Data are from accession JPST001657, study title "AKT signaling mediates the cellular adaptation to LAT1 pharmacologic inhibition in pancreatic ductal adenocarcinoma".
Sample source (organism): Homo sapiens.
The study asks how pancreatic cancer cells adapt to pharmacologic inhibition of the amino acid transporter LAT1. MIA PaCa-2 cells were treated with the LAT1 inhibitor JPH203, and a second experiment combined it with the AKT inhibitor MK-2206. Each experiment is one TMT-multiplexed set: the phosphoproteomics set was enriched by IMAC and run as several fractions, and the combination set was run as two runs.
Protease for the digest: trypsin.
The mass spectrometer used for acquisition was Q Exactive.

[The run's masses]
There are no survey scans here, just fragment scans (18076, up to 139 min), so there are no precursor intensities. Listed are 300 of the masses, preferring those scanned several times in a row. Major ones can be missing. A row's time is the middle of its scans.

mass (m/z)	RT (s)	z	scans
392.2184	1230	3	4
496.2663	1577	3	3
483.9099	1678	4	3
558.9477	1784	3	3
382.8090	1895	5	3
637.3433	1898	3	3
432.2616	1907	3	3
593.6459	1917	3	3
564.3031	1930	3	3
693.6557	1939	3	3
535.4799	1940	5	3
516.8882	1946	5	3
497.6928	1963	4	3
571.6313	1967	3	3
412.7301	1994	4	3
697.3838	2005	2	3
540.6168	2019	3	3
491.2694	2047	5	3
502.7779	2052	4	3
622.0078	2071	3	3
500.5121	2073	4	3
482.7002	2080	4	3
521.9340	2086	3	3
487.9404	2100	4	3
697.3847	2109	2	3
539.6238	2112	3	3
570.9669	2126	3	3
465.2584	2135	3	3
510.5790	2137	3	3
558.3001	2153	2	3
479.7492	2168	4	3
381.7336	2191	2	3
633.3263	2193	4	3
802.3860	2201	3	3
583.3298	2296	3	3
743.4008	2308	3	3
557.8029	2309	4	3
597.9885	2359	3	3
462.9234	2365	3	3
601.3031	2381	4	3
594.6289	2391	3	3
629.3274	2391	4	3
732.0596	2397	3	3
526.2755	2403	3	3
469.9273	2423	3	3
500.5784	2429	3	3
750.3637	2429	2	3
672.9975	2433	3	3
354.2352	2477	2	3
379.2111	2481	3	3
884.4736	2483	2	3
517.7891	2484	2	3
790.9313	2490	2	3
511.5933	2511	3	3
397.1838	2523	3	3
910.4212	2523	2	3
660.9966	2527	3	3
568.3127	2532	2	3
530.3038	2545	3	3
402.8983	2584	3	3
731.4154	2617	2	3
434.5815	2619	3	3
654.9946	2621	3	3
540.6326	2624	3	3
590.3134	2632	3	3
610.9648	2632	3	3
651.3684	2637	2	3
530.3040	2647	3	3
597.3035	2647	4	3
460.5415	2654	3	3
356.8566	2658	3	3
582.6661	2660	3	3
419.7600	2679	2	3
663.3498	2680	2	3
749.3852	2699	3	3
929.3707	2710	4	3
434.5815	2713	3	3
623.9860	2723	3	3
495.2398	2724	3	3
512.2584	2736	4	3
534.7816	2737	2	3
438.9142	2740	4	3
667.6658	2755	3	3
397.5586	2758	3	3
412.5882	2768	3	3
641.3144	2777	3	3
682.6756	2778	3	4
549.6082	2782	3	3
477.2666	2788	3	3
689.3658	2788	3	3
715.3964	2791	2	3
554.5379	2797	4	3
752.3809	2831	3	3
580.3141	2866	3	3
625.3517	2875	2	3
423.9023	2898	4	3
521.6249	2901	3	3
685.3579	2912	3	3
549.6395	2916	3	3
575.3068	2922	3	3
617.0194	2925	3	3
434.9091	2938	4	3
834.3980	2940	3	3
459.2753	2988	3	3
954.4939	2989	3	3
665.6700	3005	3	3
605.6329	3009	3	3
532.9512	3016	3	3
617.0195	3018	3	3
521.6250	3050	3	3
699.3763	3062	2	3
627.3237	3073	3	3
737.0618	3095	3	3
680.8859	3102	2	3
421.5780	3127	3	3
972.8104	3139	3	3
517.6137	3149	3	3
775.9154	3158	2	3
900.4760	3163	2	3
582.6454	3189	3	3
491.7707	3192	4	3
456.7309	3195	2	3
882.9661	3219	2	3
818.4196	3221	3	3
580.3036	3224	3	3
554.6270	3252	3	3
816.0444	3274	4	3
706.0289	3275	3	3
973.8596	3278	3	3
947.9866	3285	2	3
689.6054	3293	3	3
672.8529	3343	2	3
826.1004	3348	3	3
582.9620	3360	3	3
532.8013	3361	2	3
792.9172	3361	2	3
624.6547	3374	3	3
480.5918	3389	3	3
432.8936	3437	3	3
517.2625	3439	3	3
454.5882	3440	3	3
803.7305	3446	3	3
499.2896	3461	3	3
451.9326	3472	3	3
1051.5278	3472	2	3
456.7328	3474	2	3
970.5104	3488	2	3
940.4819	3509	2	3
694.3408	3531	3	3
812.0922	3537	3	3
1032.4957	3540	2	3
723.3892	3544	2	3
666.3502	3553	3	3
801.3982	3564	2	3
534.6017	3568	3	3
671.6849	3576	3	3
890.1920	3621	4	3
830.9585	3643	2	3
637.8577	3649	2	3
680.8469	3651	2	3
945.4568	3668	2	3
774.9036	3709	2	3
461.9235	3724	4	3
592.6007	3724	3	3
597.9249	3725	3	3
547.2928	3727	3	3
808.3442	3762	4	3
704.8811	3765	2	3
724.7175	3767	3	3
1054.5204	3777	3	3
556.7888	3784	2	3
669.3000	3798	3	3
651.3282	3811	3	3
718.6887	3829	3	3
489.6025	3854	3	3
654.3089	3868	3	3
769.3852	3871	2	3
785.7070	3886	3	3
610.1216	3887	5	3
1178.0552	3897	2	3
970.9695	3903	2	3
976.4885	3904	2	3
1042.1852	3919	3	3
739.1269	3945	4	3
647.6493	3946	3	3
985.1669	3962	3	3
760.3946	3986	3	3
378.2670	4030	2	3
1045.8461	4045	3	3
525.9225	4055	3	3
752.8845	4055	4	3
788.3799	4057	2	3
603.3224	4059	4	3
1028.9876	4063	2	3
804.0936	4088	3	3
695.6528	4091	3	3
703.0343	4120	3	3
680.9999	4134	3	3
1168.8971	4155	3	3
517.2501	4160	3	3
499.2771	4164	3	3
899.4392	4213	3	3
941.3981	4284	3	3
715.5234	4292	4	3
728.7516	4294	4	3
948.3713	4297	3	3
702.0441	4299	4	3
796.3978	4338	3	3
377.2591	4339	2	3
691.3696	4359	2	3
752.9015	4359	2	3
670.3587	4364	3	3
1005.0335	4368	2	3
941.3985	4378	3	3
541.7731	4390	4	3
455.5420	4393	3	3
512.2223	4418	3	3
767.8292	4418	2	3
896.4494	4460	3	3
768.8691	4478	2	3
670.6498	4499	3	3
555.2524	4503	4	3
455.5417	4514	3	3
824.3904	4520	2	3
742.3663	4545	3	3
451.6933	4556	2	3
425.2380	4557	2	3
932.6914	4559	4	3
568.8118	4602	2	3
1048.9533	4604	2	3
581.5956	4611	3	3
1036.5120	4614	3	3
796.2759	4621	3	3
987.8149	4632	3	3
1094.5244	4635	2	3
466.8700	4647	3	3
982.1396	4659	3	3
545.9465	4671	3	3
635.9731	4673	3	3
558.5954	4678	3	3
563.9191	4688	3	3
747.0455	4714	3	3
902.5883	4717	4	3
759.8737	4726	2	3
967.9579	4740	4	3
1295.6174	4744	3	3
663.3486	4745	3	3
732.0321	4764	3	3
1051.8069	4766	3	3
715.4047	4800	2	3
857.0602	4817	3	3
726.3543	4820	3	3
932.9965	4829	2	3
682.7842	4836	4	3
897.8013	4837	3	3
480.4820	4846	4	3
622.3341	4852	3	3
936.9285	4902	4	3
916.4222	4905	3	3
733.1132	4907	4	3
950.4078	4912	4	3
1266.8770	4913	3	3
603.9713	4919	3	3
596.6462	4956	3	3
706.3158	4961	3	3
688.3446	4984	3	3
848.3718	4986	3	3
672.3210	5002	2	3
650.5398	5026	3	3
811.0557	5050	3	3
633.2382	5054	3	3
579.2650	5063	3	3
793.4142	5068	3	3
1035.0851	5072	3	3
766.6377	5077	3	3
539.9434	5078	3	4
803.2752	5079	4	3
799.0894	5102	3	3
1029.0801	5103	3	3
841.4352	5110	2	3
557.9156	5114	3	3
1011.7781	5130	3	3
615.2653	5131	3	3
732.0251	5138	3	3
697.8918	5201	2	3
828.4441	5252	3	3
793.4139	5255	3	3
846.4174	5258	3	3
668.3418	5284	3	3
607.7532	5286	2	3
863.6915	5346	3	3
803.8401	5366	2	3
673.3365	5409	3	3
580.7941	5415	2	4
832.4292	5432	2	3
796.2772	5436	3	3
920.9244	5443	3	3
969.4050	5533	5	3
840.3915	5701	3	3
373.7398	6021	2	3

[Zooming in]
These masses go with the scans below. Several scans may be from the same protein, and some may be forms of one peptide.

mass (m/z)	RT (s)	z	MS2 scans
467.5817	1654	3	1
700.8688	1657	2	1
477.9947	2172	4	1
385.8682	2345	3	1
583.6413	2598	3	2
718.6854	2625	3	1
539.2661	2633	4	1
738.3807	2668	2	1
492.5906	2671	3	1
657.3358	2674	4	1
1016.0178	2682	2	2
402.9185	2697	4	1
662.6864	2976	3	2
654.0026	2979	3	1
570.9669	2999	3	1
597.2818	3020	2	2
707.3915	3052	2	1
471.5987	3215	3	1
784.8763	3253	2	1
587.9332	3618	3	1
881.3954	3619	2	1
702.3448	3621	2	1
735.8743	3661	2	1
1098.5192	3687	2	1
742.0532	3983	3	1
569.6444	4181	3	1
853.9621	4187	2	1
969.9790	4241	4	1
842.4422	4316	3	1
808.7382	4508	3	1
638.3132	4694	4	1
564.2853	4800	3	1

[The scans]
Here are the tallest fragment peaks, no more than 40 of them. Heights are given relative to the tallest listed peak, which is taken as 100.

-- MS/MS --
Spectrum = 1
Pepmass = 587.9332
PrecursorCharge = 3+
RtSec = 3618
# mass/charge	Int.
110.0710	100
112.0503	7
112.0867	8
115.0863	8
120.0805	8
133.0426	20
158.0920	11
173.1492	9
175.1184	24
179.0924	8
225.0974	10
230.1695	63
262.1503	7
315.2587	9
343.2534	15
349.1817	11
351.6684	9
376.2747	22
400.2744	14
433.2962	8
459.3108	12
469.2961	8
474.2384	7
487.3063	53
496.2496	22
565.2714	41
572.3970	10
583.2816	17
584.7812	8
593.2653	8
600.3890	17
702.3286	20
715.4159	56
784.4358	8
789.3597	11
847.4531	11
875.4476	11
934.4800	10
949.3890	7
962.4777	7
Best match: (+229.16)-LGSLDC(+57.02)SHS(+79.97)FSSR [99%]
Protein: Trinucleotide repeat-containing gene 6A protein (TNRC6A, Q8NDV7)
Fragment matches: 110.0710 is Imm-H; 230.1695 is tag ion; 715.4159 is b5; 487.3063 is b3; 565.2714 is y5-H3PO4; 175.1184 is y1; 496.2496 is y4; 702.3286 is y6-H3PO4; 133.0426 is Imm-C(cam); 600.3890 is b4; 343.2534 is b1; 400.2744 is b2; 459.3108 is a3; 789.3597 is y7-H3PO4; 847.4531 is a6; 158.0920 is y1-NH3; 349.1817 is y3; 875.4476 is b6; 225.0974 is int. SH; 934.4800 is a7; 572.3970 is a4; 315.2587 is a1; 351.6684 is y6-H3PO4²⁺; 584.7812 is b9-H3PO4²⁺; 112.0867 is Imm-R-NH3; 120.0805 is Imm-F; 469.2961 is b3-H2O; 962.4777 is b7; 949.3890 is y8-H3PO4; 262.1503 is y2

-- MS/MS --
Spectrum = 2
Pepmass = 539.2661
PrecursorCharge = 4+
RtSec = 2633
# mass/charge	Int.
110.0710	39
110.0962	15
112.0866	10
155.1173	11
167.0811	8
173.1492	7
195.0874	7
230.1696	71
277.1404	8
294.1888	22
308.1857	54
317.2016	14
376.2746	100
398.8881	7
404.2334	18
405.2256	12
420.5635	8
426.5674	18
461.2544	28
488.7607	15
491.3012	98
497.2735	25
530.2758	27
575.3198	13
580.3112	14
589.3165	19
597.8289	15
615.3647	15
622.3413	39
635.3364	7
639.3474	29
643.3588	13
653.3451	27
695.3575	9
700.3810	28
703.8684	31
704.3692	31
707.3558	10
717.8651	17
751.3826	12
Best match: (+229.16)-SSGS(+79.97)LGHRPSQEMDK(+229.16) [98%]
Protein: Centrosomal protein of 170 kDa (CEP170, Q5SW79)
Fragment matches: 376.2746 is y1; 491.3012 is y2; 230.1696 is tag ion; 622.3413 is y3; 110.0710 is Imm-H; 461.2544 is b3; 700.3810 is b6-H3PO4; 653.3451 is b11-H3PO4²⁺; 530.2758 is b4-H3PO4; 497.2735 is b8-H3PO4²⁺; 589.3165 is b10-H3PO4²⁺; 404.2334 is b2; 717.8651 is b12-H3PO4²⁺; 317.2016 is b1; 643.3588 is b5-H3PO4; 751.3826 is y4; 707.3558 is y10²⁺; 112.0866 is Imm-R-NH3; 195.0874 is int. GH

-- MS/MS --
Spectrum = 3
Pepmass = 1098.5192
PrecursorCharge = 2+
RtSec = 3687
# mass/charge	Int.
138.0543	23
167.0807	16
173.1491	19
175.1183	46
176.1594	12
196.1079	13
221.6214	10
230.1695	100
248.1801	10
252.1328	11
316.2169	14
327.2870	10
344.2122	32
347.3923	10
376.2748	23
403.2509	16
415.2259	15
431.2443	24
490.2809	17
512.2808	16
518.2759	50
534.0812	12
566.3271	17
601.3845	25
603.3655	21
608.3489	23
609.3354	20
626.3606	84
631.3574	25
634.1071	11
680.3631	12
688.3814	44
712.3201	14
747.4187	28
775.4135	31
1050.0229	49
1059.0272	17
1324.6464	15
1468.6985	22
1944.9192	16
Best match: (+229.16)-NSSLGSPSNLC(+57.02)GS(+79.97)PPGSIR [80%] / (+229.16)-NSSLGSPS(+79.97)NLC(+57.02)GSPPGSIR [10%]
Too few site-determining ions to place the modification firmly.
Protein: RING finger protein unkempt homolog (UNK, Q9C0B0)
Fragment matches (top candidate): 230.1695 is tag ion; 626.3606 is y6; 518.2759 is b3; 175.1183 is y1; 688.3814 is b5; 344.2122 is b1; 775.4135 is b6; 747.4187 is a6; 631.3574 is b4; 431.2443 is b2; 608.3489 is y6-H2O; 603.3655 is a4; 609.3354 is y6-NH3; 490.2809 is a3; 403.2509 is a2; 512.2808 is y5-NH3; 415.2259 is y4-NH3; 316.2169 is a1; 252.1328 is int. PPG

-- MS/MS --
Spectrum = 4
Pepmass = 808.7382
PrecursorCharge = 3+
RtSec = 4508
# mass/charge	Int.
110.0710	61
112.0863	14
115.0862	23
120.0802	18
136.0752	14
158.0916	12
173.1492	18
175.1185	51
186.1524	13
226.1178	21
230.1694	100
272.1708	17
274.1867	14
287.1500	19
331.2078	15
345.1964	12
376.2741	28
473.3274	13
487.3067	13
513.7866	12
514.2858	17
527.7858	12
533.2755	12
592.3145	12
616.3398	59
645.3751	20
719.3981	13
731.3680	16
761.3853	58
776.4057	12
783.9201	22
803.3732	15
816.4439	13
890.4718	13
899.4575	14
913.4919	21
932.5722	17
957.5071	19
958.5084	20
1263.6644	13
Best match: (+229.16)-DTSLDFRPVVS(+79.97)PANGVEGVR [90%]
Protein: RING finger protein 214 (RNF214, Q8ND24)
Fragment matches: 230.1694 is tag ion; 616.3398 is y6; 761.3853 is b5; 175.1185 is y1; 120.0802 is Imm-F; 331.2078 is y3; 274.1867 is y2; 112.0863 is Imm-R-NH3; 533.2755 is b3; 345.1964 is b1; 158.0916 is y1-NH3

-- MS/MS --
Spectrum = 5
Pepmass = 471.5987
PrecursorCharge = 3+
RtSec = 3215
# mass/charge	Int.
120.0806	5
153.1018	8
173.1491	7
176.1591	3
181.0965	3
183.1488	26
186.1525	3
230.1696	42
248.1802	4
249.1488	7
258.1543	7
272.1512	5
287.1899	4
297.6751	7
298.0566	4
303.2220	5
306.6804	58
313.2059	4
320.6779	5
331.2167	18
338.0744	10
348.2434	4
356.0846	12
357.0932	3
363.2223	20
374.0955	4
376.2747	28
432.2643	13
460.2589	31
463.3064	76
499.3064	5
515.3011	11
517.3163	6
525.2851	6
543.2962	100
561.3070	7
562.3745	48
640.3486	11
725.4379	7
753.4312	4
Best match: (+229.16)-TET(+79.97)PIVSK(+229.16) [99%]
Protein: Vesicle-associated membrane protein-associated protein B/C (VAPB, O95292)
Fragment matches: 543.2962 is b3-H3PO4; 463.3064 is y2; 562.3745 is y3; 230.1696 is tag ion; 460.2589 is b2; 376.2747 is y1; 331.2167 is b1; 432.2643 is a2; 640.3486 is b4-H3PO4; 303.2220 is a1; 753.4312 is b5-H3PO4

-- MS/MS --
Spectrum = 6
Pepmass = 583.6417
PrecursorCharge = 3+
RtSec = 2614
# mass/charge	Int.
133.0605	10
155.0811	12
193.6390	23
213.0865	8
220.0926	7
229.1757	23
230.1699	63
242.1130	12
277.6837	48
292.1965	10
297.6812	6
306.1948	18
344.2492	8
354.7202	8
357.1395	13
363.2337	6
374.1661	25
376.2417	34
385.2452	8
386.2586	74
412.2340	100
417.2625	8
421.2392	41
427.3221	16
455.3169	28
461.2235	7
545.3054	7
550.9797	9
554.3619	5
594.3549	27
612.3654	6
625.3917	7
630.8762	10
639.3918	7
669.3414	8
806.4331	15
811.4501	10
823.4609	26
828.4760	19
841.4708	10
Best match: (+229.16)-RVS(+79.97)GPDPK(+229.16)PGSN [99%]
Protein: Ubiquitin-like modifier-activating enzyme 1 (UBA1, P22314)
Fragment matches: 412.2340 is b6-H3PO4²⁺; 230.1699 is tag ion; 277.6837 is b3-H3PO4²⁺; 455.3169 is int. PK(+229.16); 823.4609 is b6-H3PO4; 374.1661 is y4; 193.6390 is b1²⁺; 828.4760 is y6; 306.1948 is b4-H3PO4²⁺; 427.3221 is int. PK(+229.16)-CO; 357.1395 is y4-NH3; 242.1130 is int. PGS; 155.0811 is int. GP; 811.4501 is y6-NH3; 133.0605 is y1; 550.9797 is precursor-H3PO4³⁺; 354.7202 is b5-H3PO4²⁺; 213.0865 is int. PD; 639.3918 is b8-H3PO4²⁺; 461.2235 is b6²⁺; 220.0926 is y2; 554.3619 is b3-H3PO4

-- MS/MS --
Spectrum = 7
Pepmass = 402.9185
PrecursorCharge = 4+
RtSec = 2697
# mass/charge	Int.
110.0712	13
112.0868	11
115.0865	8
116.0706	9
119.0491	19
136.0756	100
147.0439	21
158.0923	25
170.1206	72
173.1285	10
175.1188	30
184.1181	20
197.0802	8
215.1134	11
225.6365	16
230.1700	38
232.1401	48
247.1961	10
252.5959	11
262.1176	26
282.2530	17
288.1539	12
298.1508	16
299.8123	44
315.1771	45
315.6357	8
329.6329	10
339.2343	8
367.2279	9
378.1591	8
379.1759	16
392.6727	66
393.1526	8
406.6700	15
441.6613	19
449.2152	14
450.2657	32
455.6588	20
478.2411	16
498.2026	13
Best match: unknown

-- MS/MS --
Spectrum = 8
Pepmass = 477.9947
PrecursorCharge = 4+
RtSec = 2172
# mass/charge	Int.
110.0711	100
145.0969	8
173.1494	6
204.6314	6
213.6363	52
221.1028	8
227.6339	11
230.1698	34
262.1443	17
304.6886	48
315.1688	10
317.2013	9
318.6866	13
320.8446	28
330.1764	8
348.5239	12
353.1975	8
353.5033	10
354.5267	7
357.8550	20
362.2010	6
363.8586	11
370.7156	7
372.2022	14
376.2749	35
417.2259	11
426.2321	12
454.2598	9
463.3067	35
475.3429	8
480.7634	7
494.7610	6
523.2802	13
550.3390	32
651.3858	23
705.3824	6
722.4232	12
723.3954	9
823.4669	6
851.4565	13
Best match: (+229.16)-SHS(+79.97)LSQHTATSSK(+229.16) [99%]
Protein: Nuclear pore complex protein Nup153 (NUP153, P49790)
Fragment matches: 110.0711 is Imm-H; 376.2749 is y1; 463.3067 is y2; 230.1698 is tag ion; 550.3390 is y3; 320.8446 is y7³⁺; 651.3858 is y4; 262.1443 is b3-H3PO4²⁺; 851.4565 is b6-H3PO4; 318.6866 is b4-H3PO4²⁺; 523.2802 is b3-H3PO4; 426.2321 is b6-H3PO4²⁺; 722.4232 is y5; 227.6339 is b2²⁺; 317.2013 is b1; 723.3954 is b5-H3PO4; 454.2598 is b2; 353.1975 is y5-NH3²⁺; 480.7634 is y7²⁺; 494.7610 is b7-H3PO4²⁺; 823.4669 is y6; 362.2010 is b5-H3PO4²⁺

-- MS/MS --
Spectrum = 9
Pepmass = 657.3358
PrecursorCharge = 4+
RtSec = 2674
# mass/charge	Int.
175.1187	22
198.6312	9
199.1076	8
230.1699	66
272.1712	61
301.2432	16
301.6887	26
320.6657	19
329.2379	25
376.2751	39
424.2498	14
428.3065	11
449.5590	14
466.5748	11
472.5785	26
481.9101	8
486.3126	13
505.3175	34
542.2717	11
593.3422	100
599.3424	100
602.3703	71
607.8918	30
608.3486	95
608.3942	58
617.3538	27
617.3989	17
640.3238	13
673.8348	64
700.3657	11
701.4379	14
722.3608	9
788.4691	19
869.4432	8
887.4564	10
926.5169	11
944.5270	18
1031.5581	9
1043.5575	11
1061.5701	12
Best match: (+229.16)-GHTDTEGRPPS(+79.97)PPPTSTPEK(+229.16) [80%]
Protein: Heat shock factor protein 1 (HSF1, Q00613), if the peptide is right
Fragment matches: 602.3703 is y3; 230.1699 is tag ion; 673.8348 is b11-H3PO4²⁺; 376.2751 is y1; 505.3175 is y2; 301.6887 is y3²⁺; 320.6657 is b4²⁺; 424.2498 is b2; 640.3238 is b4; 542.2717 is b8²⁺; 722.3608 is b12-H3PO4²⁺

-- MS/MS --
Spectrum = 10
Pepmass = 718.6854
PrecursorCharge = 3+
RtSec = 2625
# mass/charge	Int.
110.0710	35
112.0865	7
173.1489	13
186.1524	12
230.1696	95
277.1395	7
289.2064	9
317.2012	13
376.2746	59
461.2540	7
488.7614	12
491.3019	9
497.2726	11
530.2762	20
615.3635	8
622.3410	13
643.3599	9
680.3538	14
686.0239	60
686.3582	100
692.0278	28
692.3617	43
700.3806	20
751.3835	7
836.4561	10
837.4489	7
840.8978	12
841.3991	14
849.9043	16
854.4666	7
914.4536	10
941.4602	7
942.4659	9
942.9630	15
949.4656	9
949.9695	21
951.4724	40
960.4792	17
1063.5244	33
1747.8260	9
Same neutral mass as scan 2, in a different charge state and at about the same time. Recurring here: that scan's b1, b3, y1, y2, y3 and y4.
Best match: (+229.16)-SSGS(+79.97)LGHRPSQEMDK(+229.16) [95%]
Protein: Centrosomal protein of 170 kDa (CEP170, Q5SW79)
Fragment matches: 686.3582 is precursor-H3PO4³⁺ isotope; 230.1696 is tag ion; 686.0239 is precursor-H3PO4³⁺; 376.2746 is y1; 110.0710 is Imm-H; 1063.5244 is y7; 700.3806 is b6-H3PO4; 530.2762 is b4-H3PO4; 841.3991 is b14-H3PO4²⁺ isotope; 622.3410 is y3; 317.2012 is b1; 840.8978 is b14-H3PO4²⁺; 497.2726 is b8-H3PO4²⁺; 643.3599 is b5-H3PO4; 289.2064 is a1; 491.3019 is y2; 461.2540 is b3; 751.3835 is y4; 112.0865 is Imm-R-NH3

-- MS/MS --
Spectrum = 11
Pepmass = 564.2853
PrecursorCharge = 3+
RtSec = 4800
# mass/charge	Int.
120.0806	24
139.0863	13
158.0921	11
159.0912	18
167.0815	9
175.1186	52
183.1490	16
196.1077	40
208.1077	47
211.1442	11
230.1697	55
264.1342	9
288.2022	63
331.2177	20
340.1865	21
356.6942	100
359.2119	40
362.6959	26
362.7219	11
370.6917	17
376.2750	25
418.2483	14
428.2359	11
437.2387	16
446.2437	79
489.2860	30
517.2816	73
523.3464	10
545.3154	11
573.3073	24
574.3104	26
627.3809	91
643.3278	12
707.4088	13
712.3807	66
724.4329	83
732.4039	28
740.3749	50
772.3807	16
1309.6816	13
Best match: (+229.16)-ESAWS(+79.97)PPPIEIR [99%]
Protein: Protein ELYS (AHCTF1, Q8WYP5)
Fragment matches: 627.3809 is y5; 724.4329 is y6; 446.2437 is b2; 517.2816 is b3; 288.2022 is y2; 230.1697 is tag ion; 175.1186 is y1; 359.2119 is b1; 489.2860 is a3; 574.3104 is y10-H3PO4²⁺; 340.1865 is int. PIE; 331.2177 is a1; 159.0912 is Imm-W; 183.1490 is int. PI-CO; 772.3807 is b5-H3PO4; 437.2387 is int. PPIE; 418.2483 is a2; 707.4088 is y6-NH3; 158.0921 is y1-NH3; 362.7219 is y6²⁺; 211.1442 is int. PI; 428.2359 is b2-H2O

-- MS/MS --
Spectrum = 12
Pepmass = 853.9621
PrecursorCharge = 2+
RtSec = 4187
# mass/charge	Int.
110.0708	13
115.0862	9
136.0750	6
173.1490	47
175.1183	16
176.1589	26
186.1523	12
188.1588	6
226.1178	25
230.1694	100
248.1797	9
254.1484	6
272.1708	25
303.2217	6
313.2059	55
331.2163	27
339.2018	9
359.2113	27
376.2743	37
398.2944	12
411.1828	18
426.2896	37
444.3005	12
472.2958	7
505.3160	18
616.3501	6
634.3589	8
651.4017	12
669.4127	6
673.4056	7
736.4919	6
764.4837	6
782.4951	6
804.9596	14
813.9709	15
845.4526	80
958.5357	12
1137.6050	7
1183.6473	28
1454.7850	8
Best match: (+229.16)-T(+79.97)LPQLPNEEK(+229.16) [99%]
Protein: Centrosomal protein of 170 kDa (CEP170, Q5SW79)
Fragment matches: 230.1694 is tag ion; 845.4526 is y5; 376.2743 is y1; 426.2896 is b2-H3PO4; 1183.6473 is y8; 411.1828 is b1; 505.3160 is y2; 651.4017 is b4-H3PO4; 958.5357 is y6; 339.2018 is int. LPQ; 634.3589 is y3; 616.3501 is y3-H2O; 764.4837 is b5-H3PO4

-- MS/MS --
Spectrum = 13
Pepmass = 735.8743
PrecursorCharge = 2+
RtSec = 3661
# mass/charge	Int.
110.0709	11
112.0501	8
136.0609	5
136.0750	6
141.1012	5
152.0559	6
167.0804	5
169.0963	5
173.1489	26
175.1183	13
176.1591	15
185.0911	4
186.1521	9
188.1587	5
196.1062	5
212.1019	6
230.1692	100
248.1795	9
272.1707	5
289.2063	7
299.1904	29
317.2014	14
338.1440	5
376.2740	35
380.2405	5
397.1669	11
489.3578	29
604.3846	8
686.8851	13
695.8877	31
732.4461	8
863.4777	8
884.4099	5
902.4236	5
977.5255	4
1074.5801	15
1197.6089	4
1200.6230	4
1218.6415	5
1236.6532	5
Best match: (+229.16)-S(+79.97)PNMQDLK(+229.16) [99%]
Protein: Ras-like protein family member 11A (RASL11A, Q6T310) (or a close relative)
Fragment matches: 230.1692 is tag ion; 376.2740 is y1; 489.3578 is y2; 1074.5801 is y7; 686.8851 is precursor-H3PO4²⁺; 397.1669 is b1; 732.4461 is y4; 604.3846 is y3; 863.4777 is y5; 884.4099 is b6-H3PO4; 977.5255 is y6

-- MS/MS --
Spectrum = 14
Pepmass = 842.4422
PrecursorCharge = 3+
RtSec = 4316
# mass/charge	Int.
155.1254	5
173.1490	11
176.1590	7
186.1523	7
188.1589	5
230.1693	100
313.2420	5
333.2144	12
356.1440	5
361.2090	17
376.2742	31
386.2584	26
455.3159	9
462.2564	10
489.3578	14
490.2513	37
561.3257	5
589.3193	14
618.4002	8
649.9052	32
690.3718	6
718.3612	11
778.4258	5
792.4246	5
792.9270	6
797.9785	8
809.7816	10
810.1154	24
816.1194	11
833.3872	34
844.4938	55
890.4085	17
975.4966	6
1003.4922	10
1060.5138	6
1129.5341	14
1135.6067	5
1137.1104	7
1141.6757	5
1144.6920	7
Best match: (+229.16)-MEVEDGLGS(+79.97)PK(+229.16)PEEIK(+229.16) [99%]
Protein: Mediator of RNA polymerase II transcription subunit 13-like (MED13L, Q71F56)
Fragment matches: 230.1693 is tag ion; 844.4938 is y5; 490.2513 is b2; 833.3872 is b5; 649.9052 is y7²⁺; 376.2742 is y1; 810.1154 is precursor-H3PO4³⁺ isotope; 361.2090 is b1; 890.4085 is b6; 1129.5341 is b9-H3PO4; 589.3193 is b3; 489.3578 is y2; 333.2144 is a1; 718.3612 is b4; 809.7816 is precursor-H3PO4³⁺; 462.2564 is a2; 1003.4922 is b7; 455.3159 is int. PK(+229.16); 797.9785 is y11-H3PO4²⁺; 618.4002 is y3; 975.4966 is a7; 792.9270 is b11-H3PO4²⁺ isotope; 1060.5138 is b8; 561.3257 is a3; 792.4246 is b11-H3PO4²⁺; 356.1440 is int. PEE

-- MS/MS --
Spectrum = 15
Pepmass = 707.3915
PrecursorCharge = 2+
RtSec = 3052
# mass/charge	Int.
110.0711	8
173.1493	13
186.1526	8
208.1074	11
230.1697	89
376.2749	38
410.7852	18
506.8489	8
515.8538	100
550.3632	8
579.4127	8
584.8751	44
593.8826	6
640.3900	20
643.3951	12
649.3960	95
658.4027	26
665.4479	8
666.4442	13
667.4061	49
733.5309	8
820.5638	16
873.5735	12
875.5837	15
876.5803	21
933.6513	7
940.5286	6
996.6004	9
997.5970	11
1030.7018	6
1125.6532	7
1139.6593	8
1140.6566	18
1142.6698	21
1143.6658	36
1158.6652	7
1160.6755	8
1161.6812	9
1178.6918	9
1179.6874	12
Best match: (+42.01)-SSS(+79.97)PLSK(+229.16)K(+229.16) [98%]
Protein: Ubiquitin-like modifier-activating enzyme 1 (UBA1, P22314)
Fragment matches: 515.8538 is y5²⁺; 230.1697 is tag ion; 376.2749 is y1; 658.4027 is precursor-H3PO4²⁺; 820.5638 is y3; 1179.6874 is y6-H2O; 550.3632 is y6-H3PO4²⁺; 506.8489 is y5-H2O²⁺; 733.5309 is y2; 933.6513 is y4; 593.8826 is y7-H3PO4²⁺; 1030.7018 is y5; 940.5286 is b7-H3PO4

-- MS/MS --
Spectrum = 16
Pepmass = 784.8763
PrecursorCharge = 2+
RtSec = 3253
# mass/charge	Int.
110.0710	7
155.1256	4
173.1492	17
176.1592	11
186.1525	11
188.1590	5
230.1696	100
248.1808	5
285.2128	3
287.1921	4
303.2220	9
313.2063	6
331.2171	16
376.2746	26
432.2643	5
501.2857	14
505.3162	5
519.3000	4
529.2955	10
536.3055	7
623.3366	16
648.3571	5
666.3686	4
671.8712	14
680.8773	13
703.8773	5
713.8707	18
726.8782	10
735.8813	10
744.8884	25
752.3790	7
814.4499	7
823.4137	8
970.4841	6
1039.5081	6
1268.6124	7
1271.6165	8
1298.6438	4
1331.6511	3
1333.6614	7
Best match: (+229.16)-TTS(+79.97)FAESC(+57.02)K(+229.16) [99%]
Protein: Glycogen synthase kinase-3 beta (GSK3B, P49841)
Fragment matches: 230.1696 is tag ion; 376.2746 is y1; 331.2171 is b1; 623.3366 is y3; 501.2857 is b3-H3PO4; 735.8813 is precursor-H3PO4²⁺; 303.2220 is a1; 823.4137 is y5; 536.3055 is y2; 752.3790 is y4; 1039.5081 is y7-H3PO4; 970.4841 is y6; 432.2643 is b2; 648.3571 is b4-H3PO4

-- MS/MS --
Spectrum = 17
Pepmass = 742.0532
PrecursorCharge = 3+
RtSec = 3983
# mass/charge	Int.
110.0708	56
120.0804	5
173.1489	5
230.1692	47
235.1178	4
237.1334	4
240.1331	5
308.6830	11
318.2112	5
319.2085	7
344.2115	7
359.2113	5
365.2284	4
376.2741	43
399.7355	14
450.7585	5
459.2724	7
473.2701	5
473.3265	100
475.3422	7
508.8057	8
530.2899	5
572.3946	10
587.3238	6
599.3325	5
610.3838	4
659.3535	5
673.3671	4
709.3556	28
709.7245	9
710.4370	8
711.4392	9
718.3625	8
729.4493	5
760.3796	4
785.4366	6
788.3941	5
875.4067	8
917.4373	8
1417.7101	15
Best match: (+229.16)-ETRIS(+79.97)FVEEDVHPK(+229.16) [99%]
Protein: Protein ELYS (AHCTF1, Q8WYP5)
Fragment matches: 473.3265 is y2; 110.0708 is Imm-H; 230.1692 is tag ion; 376.2741 is y1; 709.3556 is b10-H3PO4²⁺; 1417.7101 is b10-H3PO4; 399.7355 is b5-H3PO4²⁺; 308.6830 is b3²⁺; 711.4392 is b4-H2O; 587.3238 is b8-H3PO4²⁺; 359.2113 is b1; 729.4493 is b4; 599.3325 is b3-NH3; 473.2701 is b6-H3PO4²⁺; 120.0804 is Imm-F; 610.3838 is y3; 235.1178 is int. HP; 365.2284 is b4²⁺; 237.1334 is int. VH

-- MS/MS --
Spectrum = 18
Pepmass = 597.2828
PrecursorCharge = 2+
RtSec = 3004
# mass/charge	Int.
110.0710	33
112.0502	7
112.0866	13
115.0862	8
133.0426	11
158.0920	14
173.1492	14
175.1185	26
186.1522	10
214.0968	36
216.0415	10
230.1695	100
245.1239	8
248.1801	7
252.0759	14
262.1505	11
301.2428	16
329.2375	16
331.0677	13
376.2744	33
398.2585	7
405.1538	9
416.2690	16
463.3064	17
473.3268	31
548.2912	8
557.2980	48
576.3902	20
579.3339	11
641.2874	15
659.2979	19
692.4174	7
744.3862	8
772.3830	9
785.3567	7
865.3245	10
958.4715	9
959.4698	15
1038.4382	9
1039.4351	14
Best match: (+229.16)-VSY(+79.97)IC(+57.02)SR [99%]
Protein: Glycogen synthase kinase-3 beta (GSK3B, P49841) (or a close relative)
Fragment matches: 230.1695 is tag ion; 175.1185 is y1; 659.2979 is b3; 301.2428 is a1; 416.2690 is b2; 329.2375 is b1; 641.2874 is b3-H2O; 158.0920 is y1-NH3; 112.0866 is Imm-R-NH3; 133.0426 is Imm-C(cam); 262.1505 is y2; 216.0415 is Imm-Y(ph); 865.3245 is y6; 405.1538 is y3-NH3; 772.3830 is b4; 744.3862 is a4; 548.2912 is precursor-H3PO4²⁺; 245.1239 is y2-NH3; 398.2585 is b2-H2O

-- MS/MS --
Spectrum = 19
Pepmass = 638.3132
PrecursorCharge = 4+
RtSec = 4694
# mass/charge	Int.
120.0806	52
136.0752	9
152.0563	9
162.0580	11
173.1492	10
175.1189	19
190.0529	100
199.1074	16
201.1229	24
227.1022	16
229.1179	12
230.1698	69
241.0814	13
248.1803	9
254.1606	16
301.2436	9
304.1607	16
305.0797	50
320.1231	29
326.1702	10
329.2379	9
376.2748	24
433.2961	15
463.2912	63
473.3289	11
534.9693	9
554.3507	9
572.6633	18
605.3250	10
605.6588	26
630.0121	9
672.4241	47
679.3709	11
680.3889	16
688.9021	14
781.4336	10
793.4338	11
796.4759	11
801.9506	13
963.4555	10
Best match: (+42.01)-M(+15.99)DLFGDLPEPERS(+79.97)PRPAAGK(+229.16) [90%]
Protein: Integrin-linked kinase-associated serine/threonine phosphatase 2C (ILKAP, Q9H0C8)
Fragment matches: 190.0529 is b1; 230.1698 is tag ion; 463.2912 is y7²⁺; 120.0806 is Imm-F; 305.0797 is b2; 672.4241 is y5; 320.1231 is int. FGD; 201.1229 is int. DL-CO; 376.2748 is y1; 199.1074 is int. PE-CO; 227.1022 is int. PE; 254.1606 is int. PR; 433.2961 is y2; 688.9021 is y11-H3PO4²⁺; 241.0814 is b2-CH4SO; 801.9506 is y13-H3PO4²⁺; 229.1179 is int. DL; 162.0580 is a1; 605.3250 is y14³⁺; 326.1702 is int. DLP

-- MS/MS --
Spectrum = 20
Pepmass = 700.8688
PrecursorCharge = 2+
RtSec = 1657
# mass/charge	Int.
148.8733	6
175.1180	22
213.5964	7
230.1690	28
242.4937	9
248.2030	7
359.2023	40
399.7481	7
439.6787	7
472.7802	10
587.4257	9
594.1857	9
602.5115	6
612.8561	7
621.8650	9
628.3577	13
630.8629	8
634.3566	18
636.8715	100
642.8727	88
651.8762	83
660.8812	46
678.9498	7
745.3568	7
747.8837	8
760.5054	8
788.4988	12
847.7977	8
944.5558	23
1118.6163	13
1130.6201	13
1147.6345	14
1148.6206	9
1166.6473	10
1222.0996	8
Best match: (+229.16)-K(+229.16)SNSS(+79.97)PSR [90%]
Protein: E3 ubiquitin-protein ligase RBBP6 (RBBP6, Q7Z6E9)
Fragment matches: 651.8762 is precursor-H3PO4²⁺; 359.2023 is y3; 230.1690 is tag ion; 944.5558 is b5-H3PO4; 175.1180 is y1; 788.4988 is b3; 472.7802 is b5-H3PO4²⁺; 587.4257 is b1; 760.5054 is a3

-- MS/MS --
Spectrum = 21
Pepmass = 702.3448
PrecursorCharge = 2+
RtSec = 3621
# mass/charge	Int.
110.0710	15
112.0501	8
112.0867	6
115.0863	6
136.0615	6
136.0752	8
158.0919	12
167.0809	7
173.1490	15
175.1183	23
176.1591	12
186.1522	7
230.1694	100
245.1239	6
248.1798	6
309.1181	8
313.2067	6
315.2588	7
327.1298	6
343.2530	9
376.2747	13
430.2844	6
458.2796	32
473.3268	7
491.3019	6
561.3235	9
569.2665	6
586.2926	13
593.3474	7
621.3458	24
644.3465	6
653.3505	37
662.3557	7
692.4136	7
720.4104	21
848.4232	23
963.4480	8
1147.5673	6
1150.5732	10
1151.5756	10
Best match: (+229.16)-LDYVPS(+79.97)SASR [45%] / (+229.16)-LDYVPSS(+79.97)ASR [45%] / (+229.16)-LDYVPSSAS(+79.97)R [5%]
Too few site-determining ions to place the modification firmly.
Protein: Protein FAM83H (FAM83H, Q6ZRV2)
Fragment matches (top candidate): 230.1694 is tag ion; 653.3505 is precursor-H3PO4²⁺; 458.2796 is b2; 621.3458 is b3; 175.1183 is y1; 848.4232 is y8-H3PO4; 720.4104 is b4; 586.2926 is y6-H3PO4; 158.0919 is y1-NH3; 343.2530 is b1; 963.4480 is y9-H3PO4; 136.0752 is Imm-Y; 593.3474 is a3; 315.2588 is a1; 692.4136 is a4; 430.2844 is a2; 112.0867 is Imm-R-NH3; 245.1239 is y2-NH3

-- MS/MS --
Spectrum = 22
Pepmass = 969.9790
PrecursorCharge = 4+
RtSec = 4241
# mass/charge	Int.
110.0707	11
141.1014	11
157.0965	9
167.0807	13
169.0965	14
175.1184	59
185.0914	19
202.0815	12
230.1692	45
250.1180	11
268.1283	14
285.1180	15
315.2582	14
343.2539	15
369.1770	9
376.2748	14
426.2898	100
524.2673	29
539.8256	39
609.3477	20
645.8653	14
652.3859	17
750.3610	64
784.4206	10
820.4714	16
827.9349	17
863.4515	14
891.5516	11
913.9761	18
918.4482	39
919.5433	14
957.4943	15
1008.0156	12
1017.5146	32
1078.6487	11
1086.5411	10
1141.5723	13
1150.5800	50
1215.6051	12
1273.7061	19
Best match: (+229.16)-IT(+79.97)PEPAVSNTEEPSTTSTASNYPDVLTRPSLHR [99%]
Protein: Nuclear pore complex protein Nup153 (NUP153, P49790)
Fragment matches: 426.2898 is b2-H3PO4; 750.3610 is b4; 175.1184 is y1; 1150.5800 is y21²⁺; 230.1692 is tag ion; 918.4482 is b6; 539.8256 is y9²⁺; 1017.5146 is b7; 524.2673 is b2; 609.3477 is y5; 1273.7061 is y11-NH3; 185.0914 is int. PS; 913.9761 is y16²⁺; 652.3859 is b4-H3PO4; 827.9349 is y14²⁺; 820.4714 is b6-H3PO4; 957.4943 is y17²⁺; 343.2539 is b1; 645.8653 is y11²⁺; 919.5433 is b7-H3PO4; 863.4515 is y15²⁺; 315.2582 is a1; 169.0965 is int. PA; 167.0807 is int. PS-H2O; 1141.5723 is y21-H2O²⁺; 202.0815 is int. SN; 1008.0156 is y18²⁺; 141.1014 is int. PA-CO; 110.0707 is Imm-H; 1078.6487 is y9; 1086.5411 is b8-H2O; 784.4206 is y13²⁺; 157.0965 is int. PS-CO

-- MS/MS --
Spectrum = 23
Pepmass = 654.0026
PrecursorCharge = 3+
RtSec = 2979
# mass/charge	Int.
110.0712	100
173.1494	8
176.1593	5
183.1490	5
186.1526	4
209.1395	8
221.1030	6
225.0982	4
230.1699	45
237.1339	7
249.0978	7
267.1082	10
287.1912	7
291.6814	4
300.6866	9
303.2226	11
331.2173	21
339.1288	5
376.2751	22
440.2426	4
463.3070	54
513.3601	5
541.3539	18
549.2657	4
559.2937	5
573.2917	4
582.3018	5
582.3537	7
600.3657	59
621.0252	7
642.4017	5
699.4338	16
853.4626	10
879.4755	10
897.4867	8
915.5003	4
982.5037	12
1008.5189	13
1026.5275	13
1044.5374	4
Best match: (+229.16)-TPLTS(+79.97)ADEHVHSK(+229.16) [95%]
Protein: Centrosomal protein of 170 kDa (CEP170, Q5SW79)
Fragment matches: 110.0712 is Imm-H; 600.3657 is y3; 463.3070 is y2; 230.1699 is tag ion; 376.2751 is y1; 331.2173 is b1; 541.3539 is b3; 699.4338 is y4; 1026.5275 is b8-H3PO4; 303.2226 is a1; 267.1082 is int. EH; 300.6866 is y3²⁺; 209.1395 is int. HV-CO; 897.4867 is b7-H3PO4; 237.1339 is int. HV; 249.0978 is int. EH-H2O; 582.3537 is y3-H2O; 582.3018 is b9-H3PO4²⁺; 513.3601 is a3; 642.4017 is b4; 291.6814 is y3-H2O²⁺; 225.0982 is int. HS

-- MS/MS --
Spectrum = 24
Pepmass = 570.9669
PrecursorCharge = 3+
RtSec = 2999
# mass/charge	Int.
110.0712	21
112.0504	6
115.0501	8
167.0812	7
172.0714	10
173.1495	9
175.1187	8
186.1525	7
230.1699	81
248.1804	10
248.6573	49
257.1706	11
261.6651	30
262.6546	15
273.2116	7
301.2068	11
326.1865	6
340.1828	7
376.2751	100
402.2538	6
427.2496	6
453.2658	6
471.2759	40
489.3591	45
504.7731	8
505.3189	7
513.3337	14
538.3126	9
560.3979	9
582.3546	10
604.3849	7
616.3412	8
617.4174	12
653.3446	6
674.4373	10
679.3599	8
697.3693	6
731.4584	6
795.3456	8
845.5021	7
Best match: (+229.16)-ATS(+79.97)PEAGGGGGALK(+229.16) [98%]
Protein: Mitogen-activated protein kinase kinase kinase 1 (MAP3K1, Q13233)
Fragment matches: 376.2751 is y1; 230.1699 is tag ion; 489.3591 is y2; 471.2759 is b3-H3PO4; 617.4174 is y4; 301.2068 is b1; 674.4373 is y5; 172.0714 is int. GGG; 560.3979 is y3; 115.0501 is int. GG; 795.3456 is b5; 845.5021 is y8; 273.2116 is a1; 697.3693 is b5-H3PO4; 402.2538 is b2; 731.4584 is y6

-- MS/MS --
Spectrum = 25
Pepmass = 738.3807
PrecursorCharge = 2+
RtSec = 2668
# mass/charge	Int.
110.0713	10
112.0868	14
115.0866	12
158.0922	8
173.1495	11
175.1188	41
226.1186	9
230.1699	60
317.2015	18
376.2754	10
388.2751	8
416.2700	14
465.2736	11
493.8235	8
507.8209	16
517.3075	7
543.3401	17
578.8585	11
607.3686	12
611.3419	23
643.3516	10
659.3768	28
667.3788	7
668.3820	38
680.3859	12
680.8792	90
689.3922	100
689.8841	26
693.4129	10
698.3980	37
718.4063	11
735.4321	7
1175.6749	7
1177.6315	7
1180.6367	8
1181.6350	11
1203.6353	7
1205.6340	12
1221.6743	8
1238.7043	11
Best match: (+229.16)-SVYRGS(+79.97)LTQR [95%]
Protein: Melanophilin (MLPH, Q9BV36)
Fragment matches: 689.3922 is precursor-H3PO4²⁺; 230.1699 is tag ion; 175.1188 is y1; 317.2015 is b1; 416.2700 is b2; 112.0868 is Imm-R-NH3; 718.4063 is b4-NH3; 643.3516 is y6-H3PO4; 388.2751 is a2; 158.0922 is y1-NH3; 735.4321 is b4; 517.3075 is y4

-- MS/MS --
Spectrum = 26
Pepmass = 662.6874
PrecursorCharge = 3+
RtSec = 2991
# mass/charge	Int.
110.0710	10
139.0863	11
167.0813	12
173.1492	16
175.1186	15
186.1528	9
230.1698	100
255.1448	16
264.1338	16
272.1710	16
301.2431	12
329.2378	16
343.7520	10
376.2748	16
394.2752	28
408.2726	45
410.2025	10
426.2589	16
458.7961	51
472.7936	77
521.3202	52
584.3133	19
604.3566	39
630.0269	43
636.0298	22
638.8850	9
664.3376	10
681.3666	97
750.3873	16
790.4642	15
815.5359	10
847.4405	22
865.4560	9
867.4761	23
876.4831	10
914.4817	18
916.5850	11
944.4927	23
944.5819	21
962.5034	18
Best match: (+229.16)-VK(+229.16)EEPPS(+79.97)PPQSPR [99%]
Protein: Heat shock factor protein 1 (HSF1, Q00613)
Fragment matches: 230.1698 is tag ion; 681.3666 is y6; 472.7936 is b4²⁺; 521.3202 is b5²⁺; 408.2726 is b3²⁺; 630.0269 is precursor-H3PO4³⁺; 604.3566 is b7-H3PO4²⁺; 944.4927 is y9-H3PO4; 847.4405 is y8-H3PO4; 944.5819 is b4; 584.3133 is y5; 255.1448 is y2-NH3; 272.1710 is y2; 329.2378 is b1; 175.1186 is y1; 301.2431 is a1; 916.5850 is a4; 664.3376 is y6-NH3; 815.5359 is b3; 343.7520 is b2²⁺; 410.2025 is int. PPQS

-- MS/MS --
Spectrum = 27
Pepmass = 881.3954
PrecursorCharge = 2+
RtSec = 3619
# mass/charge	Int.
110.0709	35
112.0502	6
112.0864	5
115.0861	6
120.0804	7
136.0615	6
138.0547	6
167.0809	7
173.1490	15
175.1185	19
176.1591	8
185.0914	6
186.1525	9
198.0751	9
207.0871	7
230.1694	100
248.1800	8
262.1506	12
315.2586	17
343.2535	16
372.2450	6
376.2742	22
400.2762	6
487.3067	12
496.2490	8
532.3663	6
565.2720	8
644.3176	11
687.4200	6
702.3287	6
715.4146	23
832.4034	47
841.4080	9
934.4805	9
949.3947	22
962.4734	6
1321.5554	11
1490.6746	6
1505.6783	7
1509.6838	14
Same neutral mass as scan 1, in a different charge state and at about the same time. The peaks in common include scan 1's b1, b2, b3, b5, b7, y1, y2 and y4.
Best match: (+229.16)-LGSLDC(+57.02)SHS(+79.97)FSSR [90%] / (+229.16)-LGSLDC(+57.02)SHSFS(+79.97)SR [5%]
Too few site-determining ions to place the modification firmly.
Protein: Trinucleotide repeat-containing gene 6A protein (TNRC6A, Q8NDV7)
Fragment matches (top candidate): 230.1694 is tag ion; 832.4034 is precursor-H3PO4²⁺; 110.0709 is Imm-H; 715.4146 is b5; 949.3947 is y8-H3PO4; 175.1185 is y1; 315.2586 is a1; 343.2535 is b1; 262.1506 is y2; 487.3067 is b3; 1321.5554 is y12-H3PO4; 934.4805 is a7; 565.2720 is y5-H3PO4; 496.2490 is y4; 120.0804 is Imm-F; 400.2762 is b2; 687.4200 is a5; 702.3287 is y6-H3PO4; 962.4734 is b7; 112.0864 is Imm-R-NH3

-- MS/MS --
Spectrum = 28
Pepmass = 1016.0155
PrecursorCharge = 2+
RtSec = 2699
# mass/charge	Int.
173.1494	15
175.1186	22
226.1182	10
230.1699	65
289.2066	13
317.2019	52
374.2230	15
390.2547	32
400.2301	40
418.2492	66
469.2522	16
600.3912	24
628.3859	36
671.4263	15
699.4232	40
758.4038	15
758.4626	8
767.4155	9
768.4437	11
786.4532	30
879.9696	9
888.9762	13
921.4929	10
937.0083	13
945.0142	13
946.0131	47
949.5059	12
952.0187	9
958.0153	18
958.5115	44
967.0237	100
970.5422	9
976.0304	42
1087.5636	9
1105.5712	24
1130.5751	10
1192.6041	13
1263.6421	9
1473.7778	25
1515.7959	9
Best match: (+229.16)-STPLASPSPSPGRS(+79.97)PQR [95%]
Protein: Protein ELYS (AHCTF1, Q8WYP5)
Fragment matches: 967.0237 is precursor-H3PO4²⁺; 418.2492 is b2; 230.1699 is tag ion; 317.2019 is b1; 400.2301 is y3; 699.4232 is b5; 628.3859 is b4; 390.2547 is a2; 786.4532 is b6; 600.3912 is a4; 175.1186 is y1; 469.2522 is y4-H3PO4; 671.4263 is a5; 758.4038 is y15-H3PO4²⁺; 289.2066 is a1; 768.4437 is b6-H2O; 226.1182 is int. PQ; 1515.7959 is y15-H3PO4; 970.5422 is b8; 767.4155 is b14-H3PO4²⁺; 879.9696 is b16-H3PO4²⁺; 758.4626 is a6

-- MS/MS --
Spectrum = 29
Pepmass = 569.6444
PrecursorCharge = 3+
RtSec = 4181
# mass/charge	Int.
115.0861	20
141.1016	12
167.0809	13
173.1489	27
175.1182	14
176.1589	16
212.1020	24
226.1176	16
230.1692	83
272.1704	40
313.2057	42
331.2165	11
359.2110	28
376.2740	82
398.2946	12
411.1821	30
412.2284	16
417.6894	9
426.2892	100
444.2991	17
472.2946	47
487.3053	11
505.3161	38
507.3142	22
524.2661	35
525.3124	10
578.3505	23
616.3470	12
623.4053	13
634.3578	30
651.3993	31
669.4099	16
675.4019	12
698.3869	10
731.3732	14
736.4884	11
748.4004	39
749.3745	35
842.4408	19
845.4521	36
The same neutral mass as scan 12, at another charge and at about the same time. Shared peaks include scan 12's b1, y1, y2, y3 and y5.
Best match: (+229.16)-T(+79.97)LPQLPNEEK(+229.16) [99%]
Protein: Centrosomal protein of 170 kDa (CEP170, Q5SW79)
Fragment matches: 426.2892 is b2-H3PO4; 230.1692 is tag ion; 376.2740 is y1; 748.4004 is y4; 505.3161 is y2; 845.4521 is y5; 749.3745 is b4; 524.2661 is b2; 651.3993 is b4-H3PO4; 634.3578 is y3; 411.1821 is b1; 212.1020 is int. PN; 226.1176 is int. PQ; 616.3470 is y3-H2O; 487.3053 is y2-H2O

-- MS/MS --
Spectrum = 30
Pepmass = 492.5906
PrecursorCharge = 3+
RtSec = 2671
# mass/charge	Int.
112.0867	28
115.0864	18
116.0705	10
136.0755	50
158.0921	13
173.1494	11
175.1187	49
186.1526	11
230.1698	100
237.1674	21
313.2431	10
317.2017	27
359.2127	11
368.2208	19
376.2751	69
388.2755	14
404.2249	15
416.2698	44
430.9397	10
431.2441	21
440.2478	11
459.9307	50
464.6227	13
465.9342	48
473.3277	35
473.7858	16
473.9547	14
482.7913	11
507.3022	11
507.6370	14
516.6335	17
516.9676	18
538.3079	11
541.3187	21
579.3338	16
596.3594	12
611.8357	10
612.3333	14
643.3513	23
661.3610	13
Same neutral mass as scan 25, at another charge and at about the same time. Shared peaks include scan 25's b1, b2 and y1.
Best match: (+229.16)-SVYRGS(+79.97)LTQR [95%] / (+229.16)-SVYRGSLT(+79.97)QR [5%]
Too few site-determining ions to place the modification firmly.
Protein: Melanophilin (MLPH, Q9BV36)
Fragment matches (top candidate): 230.1698 is tag ion; 136.0755 is Imm-Y; 459.9307 is precursor-H3PO4³⁺; 175.1187 is y1; 416.2698 is b2; 112.0867 is Imm-R-NH3; 317.2017 is b1; 643.3513 is y6-H3PO4; 431.2441 is b6-H3PO4²⁺; 368.2208 is b4²⁺; 579.3338 is b3; 404.2249 is y3; 388.2755 is a2; 158.0921 is y1-NH3; 538.3079 is b8-H3PO4²⁺; 359.2127 is b4-H2O²⁺

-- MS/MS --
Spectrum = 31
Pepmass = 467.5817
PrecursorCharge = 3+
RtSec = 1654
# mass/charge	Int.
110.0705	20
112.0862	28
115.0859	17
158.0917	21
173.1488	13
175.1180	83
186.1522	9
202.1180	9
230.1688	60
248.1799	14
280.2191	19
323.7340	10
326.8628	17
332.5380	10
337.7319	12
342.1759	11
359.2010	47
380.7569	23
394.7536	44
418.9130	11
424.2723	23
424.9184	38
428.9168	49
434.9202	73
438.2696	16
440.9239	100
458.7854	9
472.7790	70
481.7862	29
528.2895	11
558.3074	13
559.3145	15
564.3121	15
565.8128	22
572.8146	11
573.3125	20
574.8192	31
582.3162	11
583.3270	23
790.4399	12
Best match: (+229.16)-K(+229.16)SNSS(+79.97)PSR [98%]
Protein: E3 ubiquitin-protein ligase RBBP6 (RBBP6, Q7Z6E9)
Fragment matches: 175.1180 is y1; 434.9202 is precursor-H3PO4³⁺; 472.7790 is b5-H3PO4²⁺; 230.1688 is tag ion; 359.2010 is y3; 394.7536 is b3²⁺; 112.0862 is Imm-R-NH3; 158.0917 is y1-NH3; 438.2696 is b4²⁺; 337.7319 is b2²⁺; 342.1759 is y3-NH3

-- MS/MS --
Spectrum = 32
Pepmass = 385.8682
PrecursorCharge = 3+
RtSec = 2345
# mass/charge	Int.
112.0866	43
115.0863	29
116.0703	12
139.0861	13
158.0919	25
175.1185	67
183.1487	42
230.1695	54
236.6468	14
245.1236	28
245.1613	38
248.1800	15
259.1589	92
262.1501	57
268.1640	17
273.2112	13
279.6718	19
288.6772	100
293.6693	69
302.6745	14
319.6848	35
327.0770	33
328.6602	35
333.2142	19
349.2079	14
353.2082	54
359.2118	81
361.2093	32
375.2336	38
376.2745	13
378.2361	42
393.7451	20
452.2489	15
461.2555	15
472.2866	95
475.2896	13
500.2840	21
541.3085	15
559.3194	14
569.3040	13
Best match: (+229.16)-MRS(+79.97)PISR [99%]
Protein: E3 ubiquitin-protein ligase RBBP6 (RBBP6, Q7Z6E9)
Fragment matches: 472.2866 is y4; 259.1589 is b2²⁺; 293.6693 is b3-H3PO4²⁺; 175.1185 is y1; 262.1501 is y2; 353.2082 is precursor-H3PO4³⁺; 230.1695 is tag ion; 112.0866 is Imm-R-NH3; 375.2336 is y3; 361.2093 is b1; 245.1236 is y2-NH3; 158.0919 is y1-NH3; 500.2840 is b2-NH3; 333.2142 is a1; 541.3085 is y5-H3PO4; 236.6468 is y4²⁺; 349.2079 is y6-H3PO4²⁺

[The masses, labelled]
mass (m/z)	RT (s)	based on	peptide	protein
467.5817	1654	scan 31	(+229.16)-K(+229.16)SNSS(+79.97)PSR	RBBP6
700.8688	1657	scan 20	(+229.16)-K(+229.16)SNSS(+79.97)PSR	RBBP6
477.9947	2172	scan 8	(+229.16)-SHS(+79.97)LSQHTATSSK(+229.16)	NUP153
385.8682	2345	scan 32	(+229.16)-MRS(+79.97)PISR	RBBP6
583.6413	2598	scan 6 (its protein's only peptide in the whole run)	(+229.16)-RVS(+79.97)GPDPK(+229.16)PGSN	UBA1 (rests on one peptide)
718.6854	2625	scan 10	(+229.16)-SSGS(+79.97)LGHRPSQEMDK(+229.16)	CEP170
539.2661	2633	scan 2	(+229.16)-SSGS(+79.97)LGHRPSQEMDK(+229.16)	CEP170
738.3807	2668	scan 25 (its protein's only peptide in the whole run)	(+229.16)-SVYRGS(+79.97)LTQR	MLPH (rests on one peptide)
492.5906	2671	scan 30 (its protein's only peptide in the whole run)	(+229.16)-SVYRGS(+79.97)LTQR (site uncertain)	MLPH (rests on one peptide)
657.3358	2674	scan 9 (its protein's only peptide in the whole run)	(+229.16)-GHTDTEGRPPS(+79.97)PPPTSTPEK(+229.16) (uncertain)	HSF1, if the peptide is right (rests on one peptide)
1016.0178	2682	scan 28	(+229.16)-STPLASPSPSPGRS(+79.97)PQR	AHCTF1
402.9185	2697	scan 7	not assigned	-
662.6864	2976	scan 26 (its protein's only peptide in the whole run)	(+229.16)-VK(+229.16)EEPPS(+79.97)PPQSPR	HSF1 (rests on one peptide)
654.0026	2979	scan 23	(+229.16)-TPLTS(+79.97)ADEHVHSK(+229.16)	CEP170
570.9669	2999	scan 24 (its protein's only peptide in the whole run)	(+229.16)-ATS(+79.97)PEAGGGGGALK(+229.16)	MAP3K1 (rests on one peptide)
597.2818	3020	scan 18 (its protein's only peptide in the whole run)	(+229.16)-VSY(+79.97)IC(+57.02)SR	GSK3B (or a close relative) (rests on one peptide)
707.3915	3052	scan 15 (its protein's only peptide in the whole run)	(+42.01)-SSS(+79.97)PLSK(+229.16)K(+229.16)	UBA1 (rests on one peptide)
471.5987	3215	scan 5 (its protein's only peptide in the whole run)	(+229.16)-TET(+79.97)PIVSK(+229.16)	VAPB (rests on one peptide)
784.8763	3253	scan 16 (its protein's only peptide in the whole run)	(+229.16)-TTS(+79.97)FAESC(+57.02)K(+229.16)	GSK3B (rests on one peptide)
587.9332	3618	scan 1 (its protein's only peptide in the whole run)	(+229.16)-LGSLDC(+57.02)SHS(+79.97)FSSR	TNRC6A (rests on one peptide)
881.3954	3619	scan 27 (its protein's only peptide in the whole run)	(+229.16)-LGSLDC(+57.02)SHS(+79.97)FSSR (site uncertain)	TNRC6A (rests on one peptide)
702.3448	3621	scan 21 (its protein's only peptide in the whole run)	(+229.16)-LDYVPS(+79.97)SASR (site uncertain)	FAM83H (rests on one peptide)
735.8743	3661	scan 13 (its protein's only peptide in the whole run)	(+229.16)-S(+79.97)PNMQDLK(+229.16)	RASL11A (or a close relative) (rests on one peptide)
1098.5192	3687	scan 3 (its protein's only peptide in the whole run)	(+229.16)-NSSLGSPSNLC(+57.02)GS(+79.97)PPGSIR (site uncertain)	UNK (rests on one peptide)
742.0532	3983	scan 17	(+229.16)-ETRIS(+79.97)FVEEDVHPK(+229.16)	AHCTF1
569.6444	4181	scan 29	(+229.16)-T(+79.97)LPQLPNEEK(+229.16)	CEP170
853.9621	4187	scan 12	(+229.16)-T(+79.97)LPQLPNEEK(+229.16)	CEP170
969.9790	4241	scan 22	(+229.16)-IT(+79.97)PEPAVSNTEEPSTTSTASNYPDVLTRPSLHR	NUP153
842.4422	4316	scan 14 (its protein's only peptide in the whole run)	(+229.16)-MEVEDGLGS(+79.97)PK(+229.16)PEEIK(+229.16)	MED13L (rests on one peptide)
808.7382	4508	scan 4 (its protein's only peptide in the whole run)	(+229.16)-DTSLDFRPVVS(+79.97)PANGVEGVR	RNF214 (rests on one peptide)
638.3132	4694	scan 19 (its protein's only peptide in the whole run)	(+42.01)-M(+15.99)DLFGDLPEPERS(+79.97)PRPAAGK(+229.16)	ILKAP (rests on one peptide)
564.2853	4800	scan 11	(+229.16)-ESAWS(+79.97)PPPIEIR	AHCTF1

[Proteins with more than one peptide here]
- Scans 2, 10, 12, 23 and 29: 3 peptides of Centrosomal protein of 170 kDa (CEP170, Q5SW79). These scans cover residues 463-477, 644-653 and 1055-1067 of its 1584 residues.
- Scans 6 and 15: 2 peptides of Ubiquitin-like modifier-activating enzyme 1 (UBA1, P22314). These scans cover residues 2-9 and 11-22 of its 1058 residues.
- Scans 8 and 22: 2 peptides of Nuclear pore complex protein Nup153 (NUP153, P49790). These scans cover residues 101-133 and 215-227 of its 1475 residues.
- Scans 11, 17 and 28: 3 peptides of Protein ELYS (AHCTF1, Q8WYP5). These scans cover residues 1209-1225, 1228-1241 and 2208-2219 of its 2266 residues.
- Scans 16 and 18: 2 peptides of Glycogen synthase kinase-3 beta (GSK3B, P49841). These scans cover residues 7-15 and 214-220 of its 420 residues. 1 of the peptides could also come from a close relative.
- Scans 20, 31 and 32: 2 peptides of E3 ubiquitin-protein ligase RBBP6 (RBBP6, Q7Z6E9). These scans cover residues 358-364 and 1531-1538 of its 1792 residues.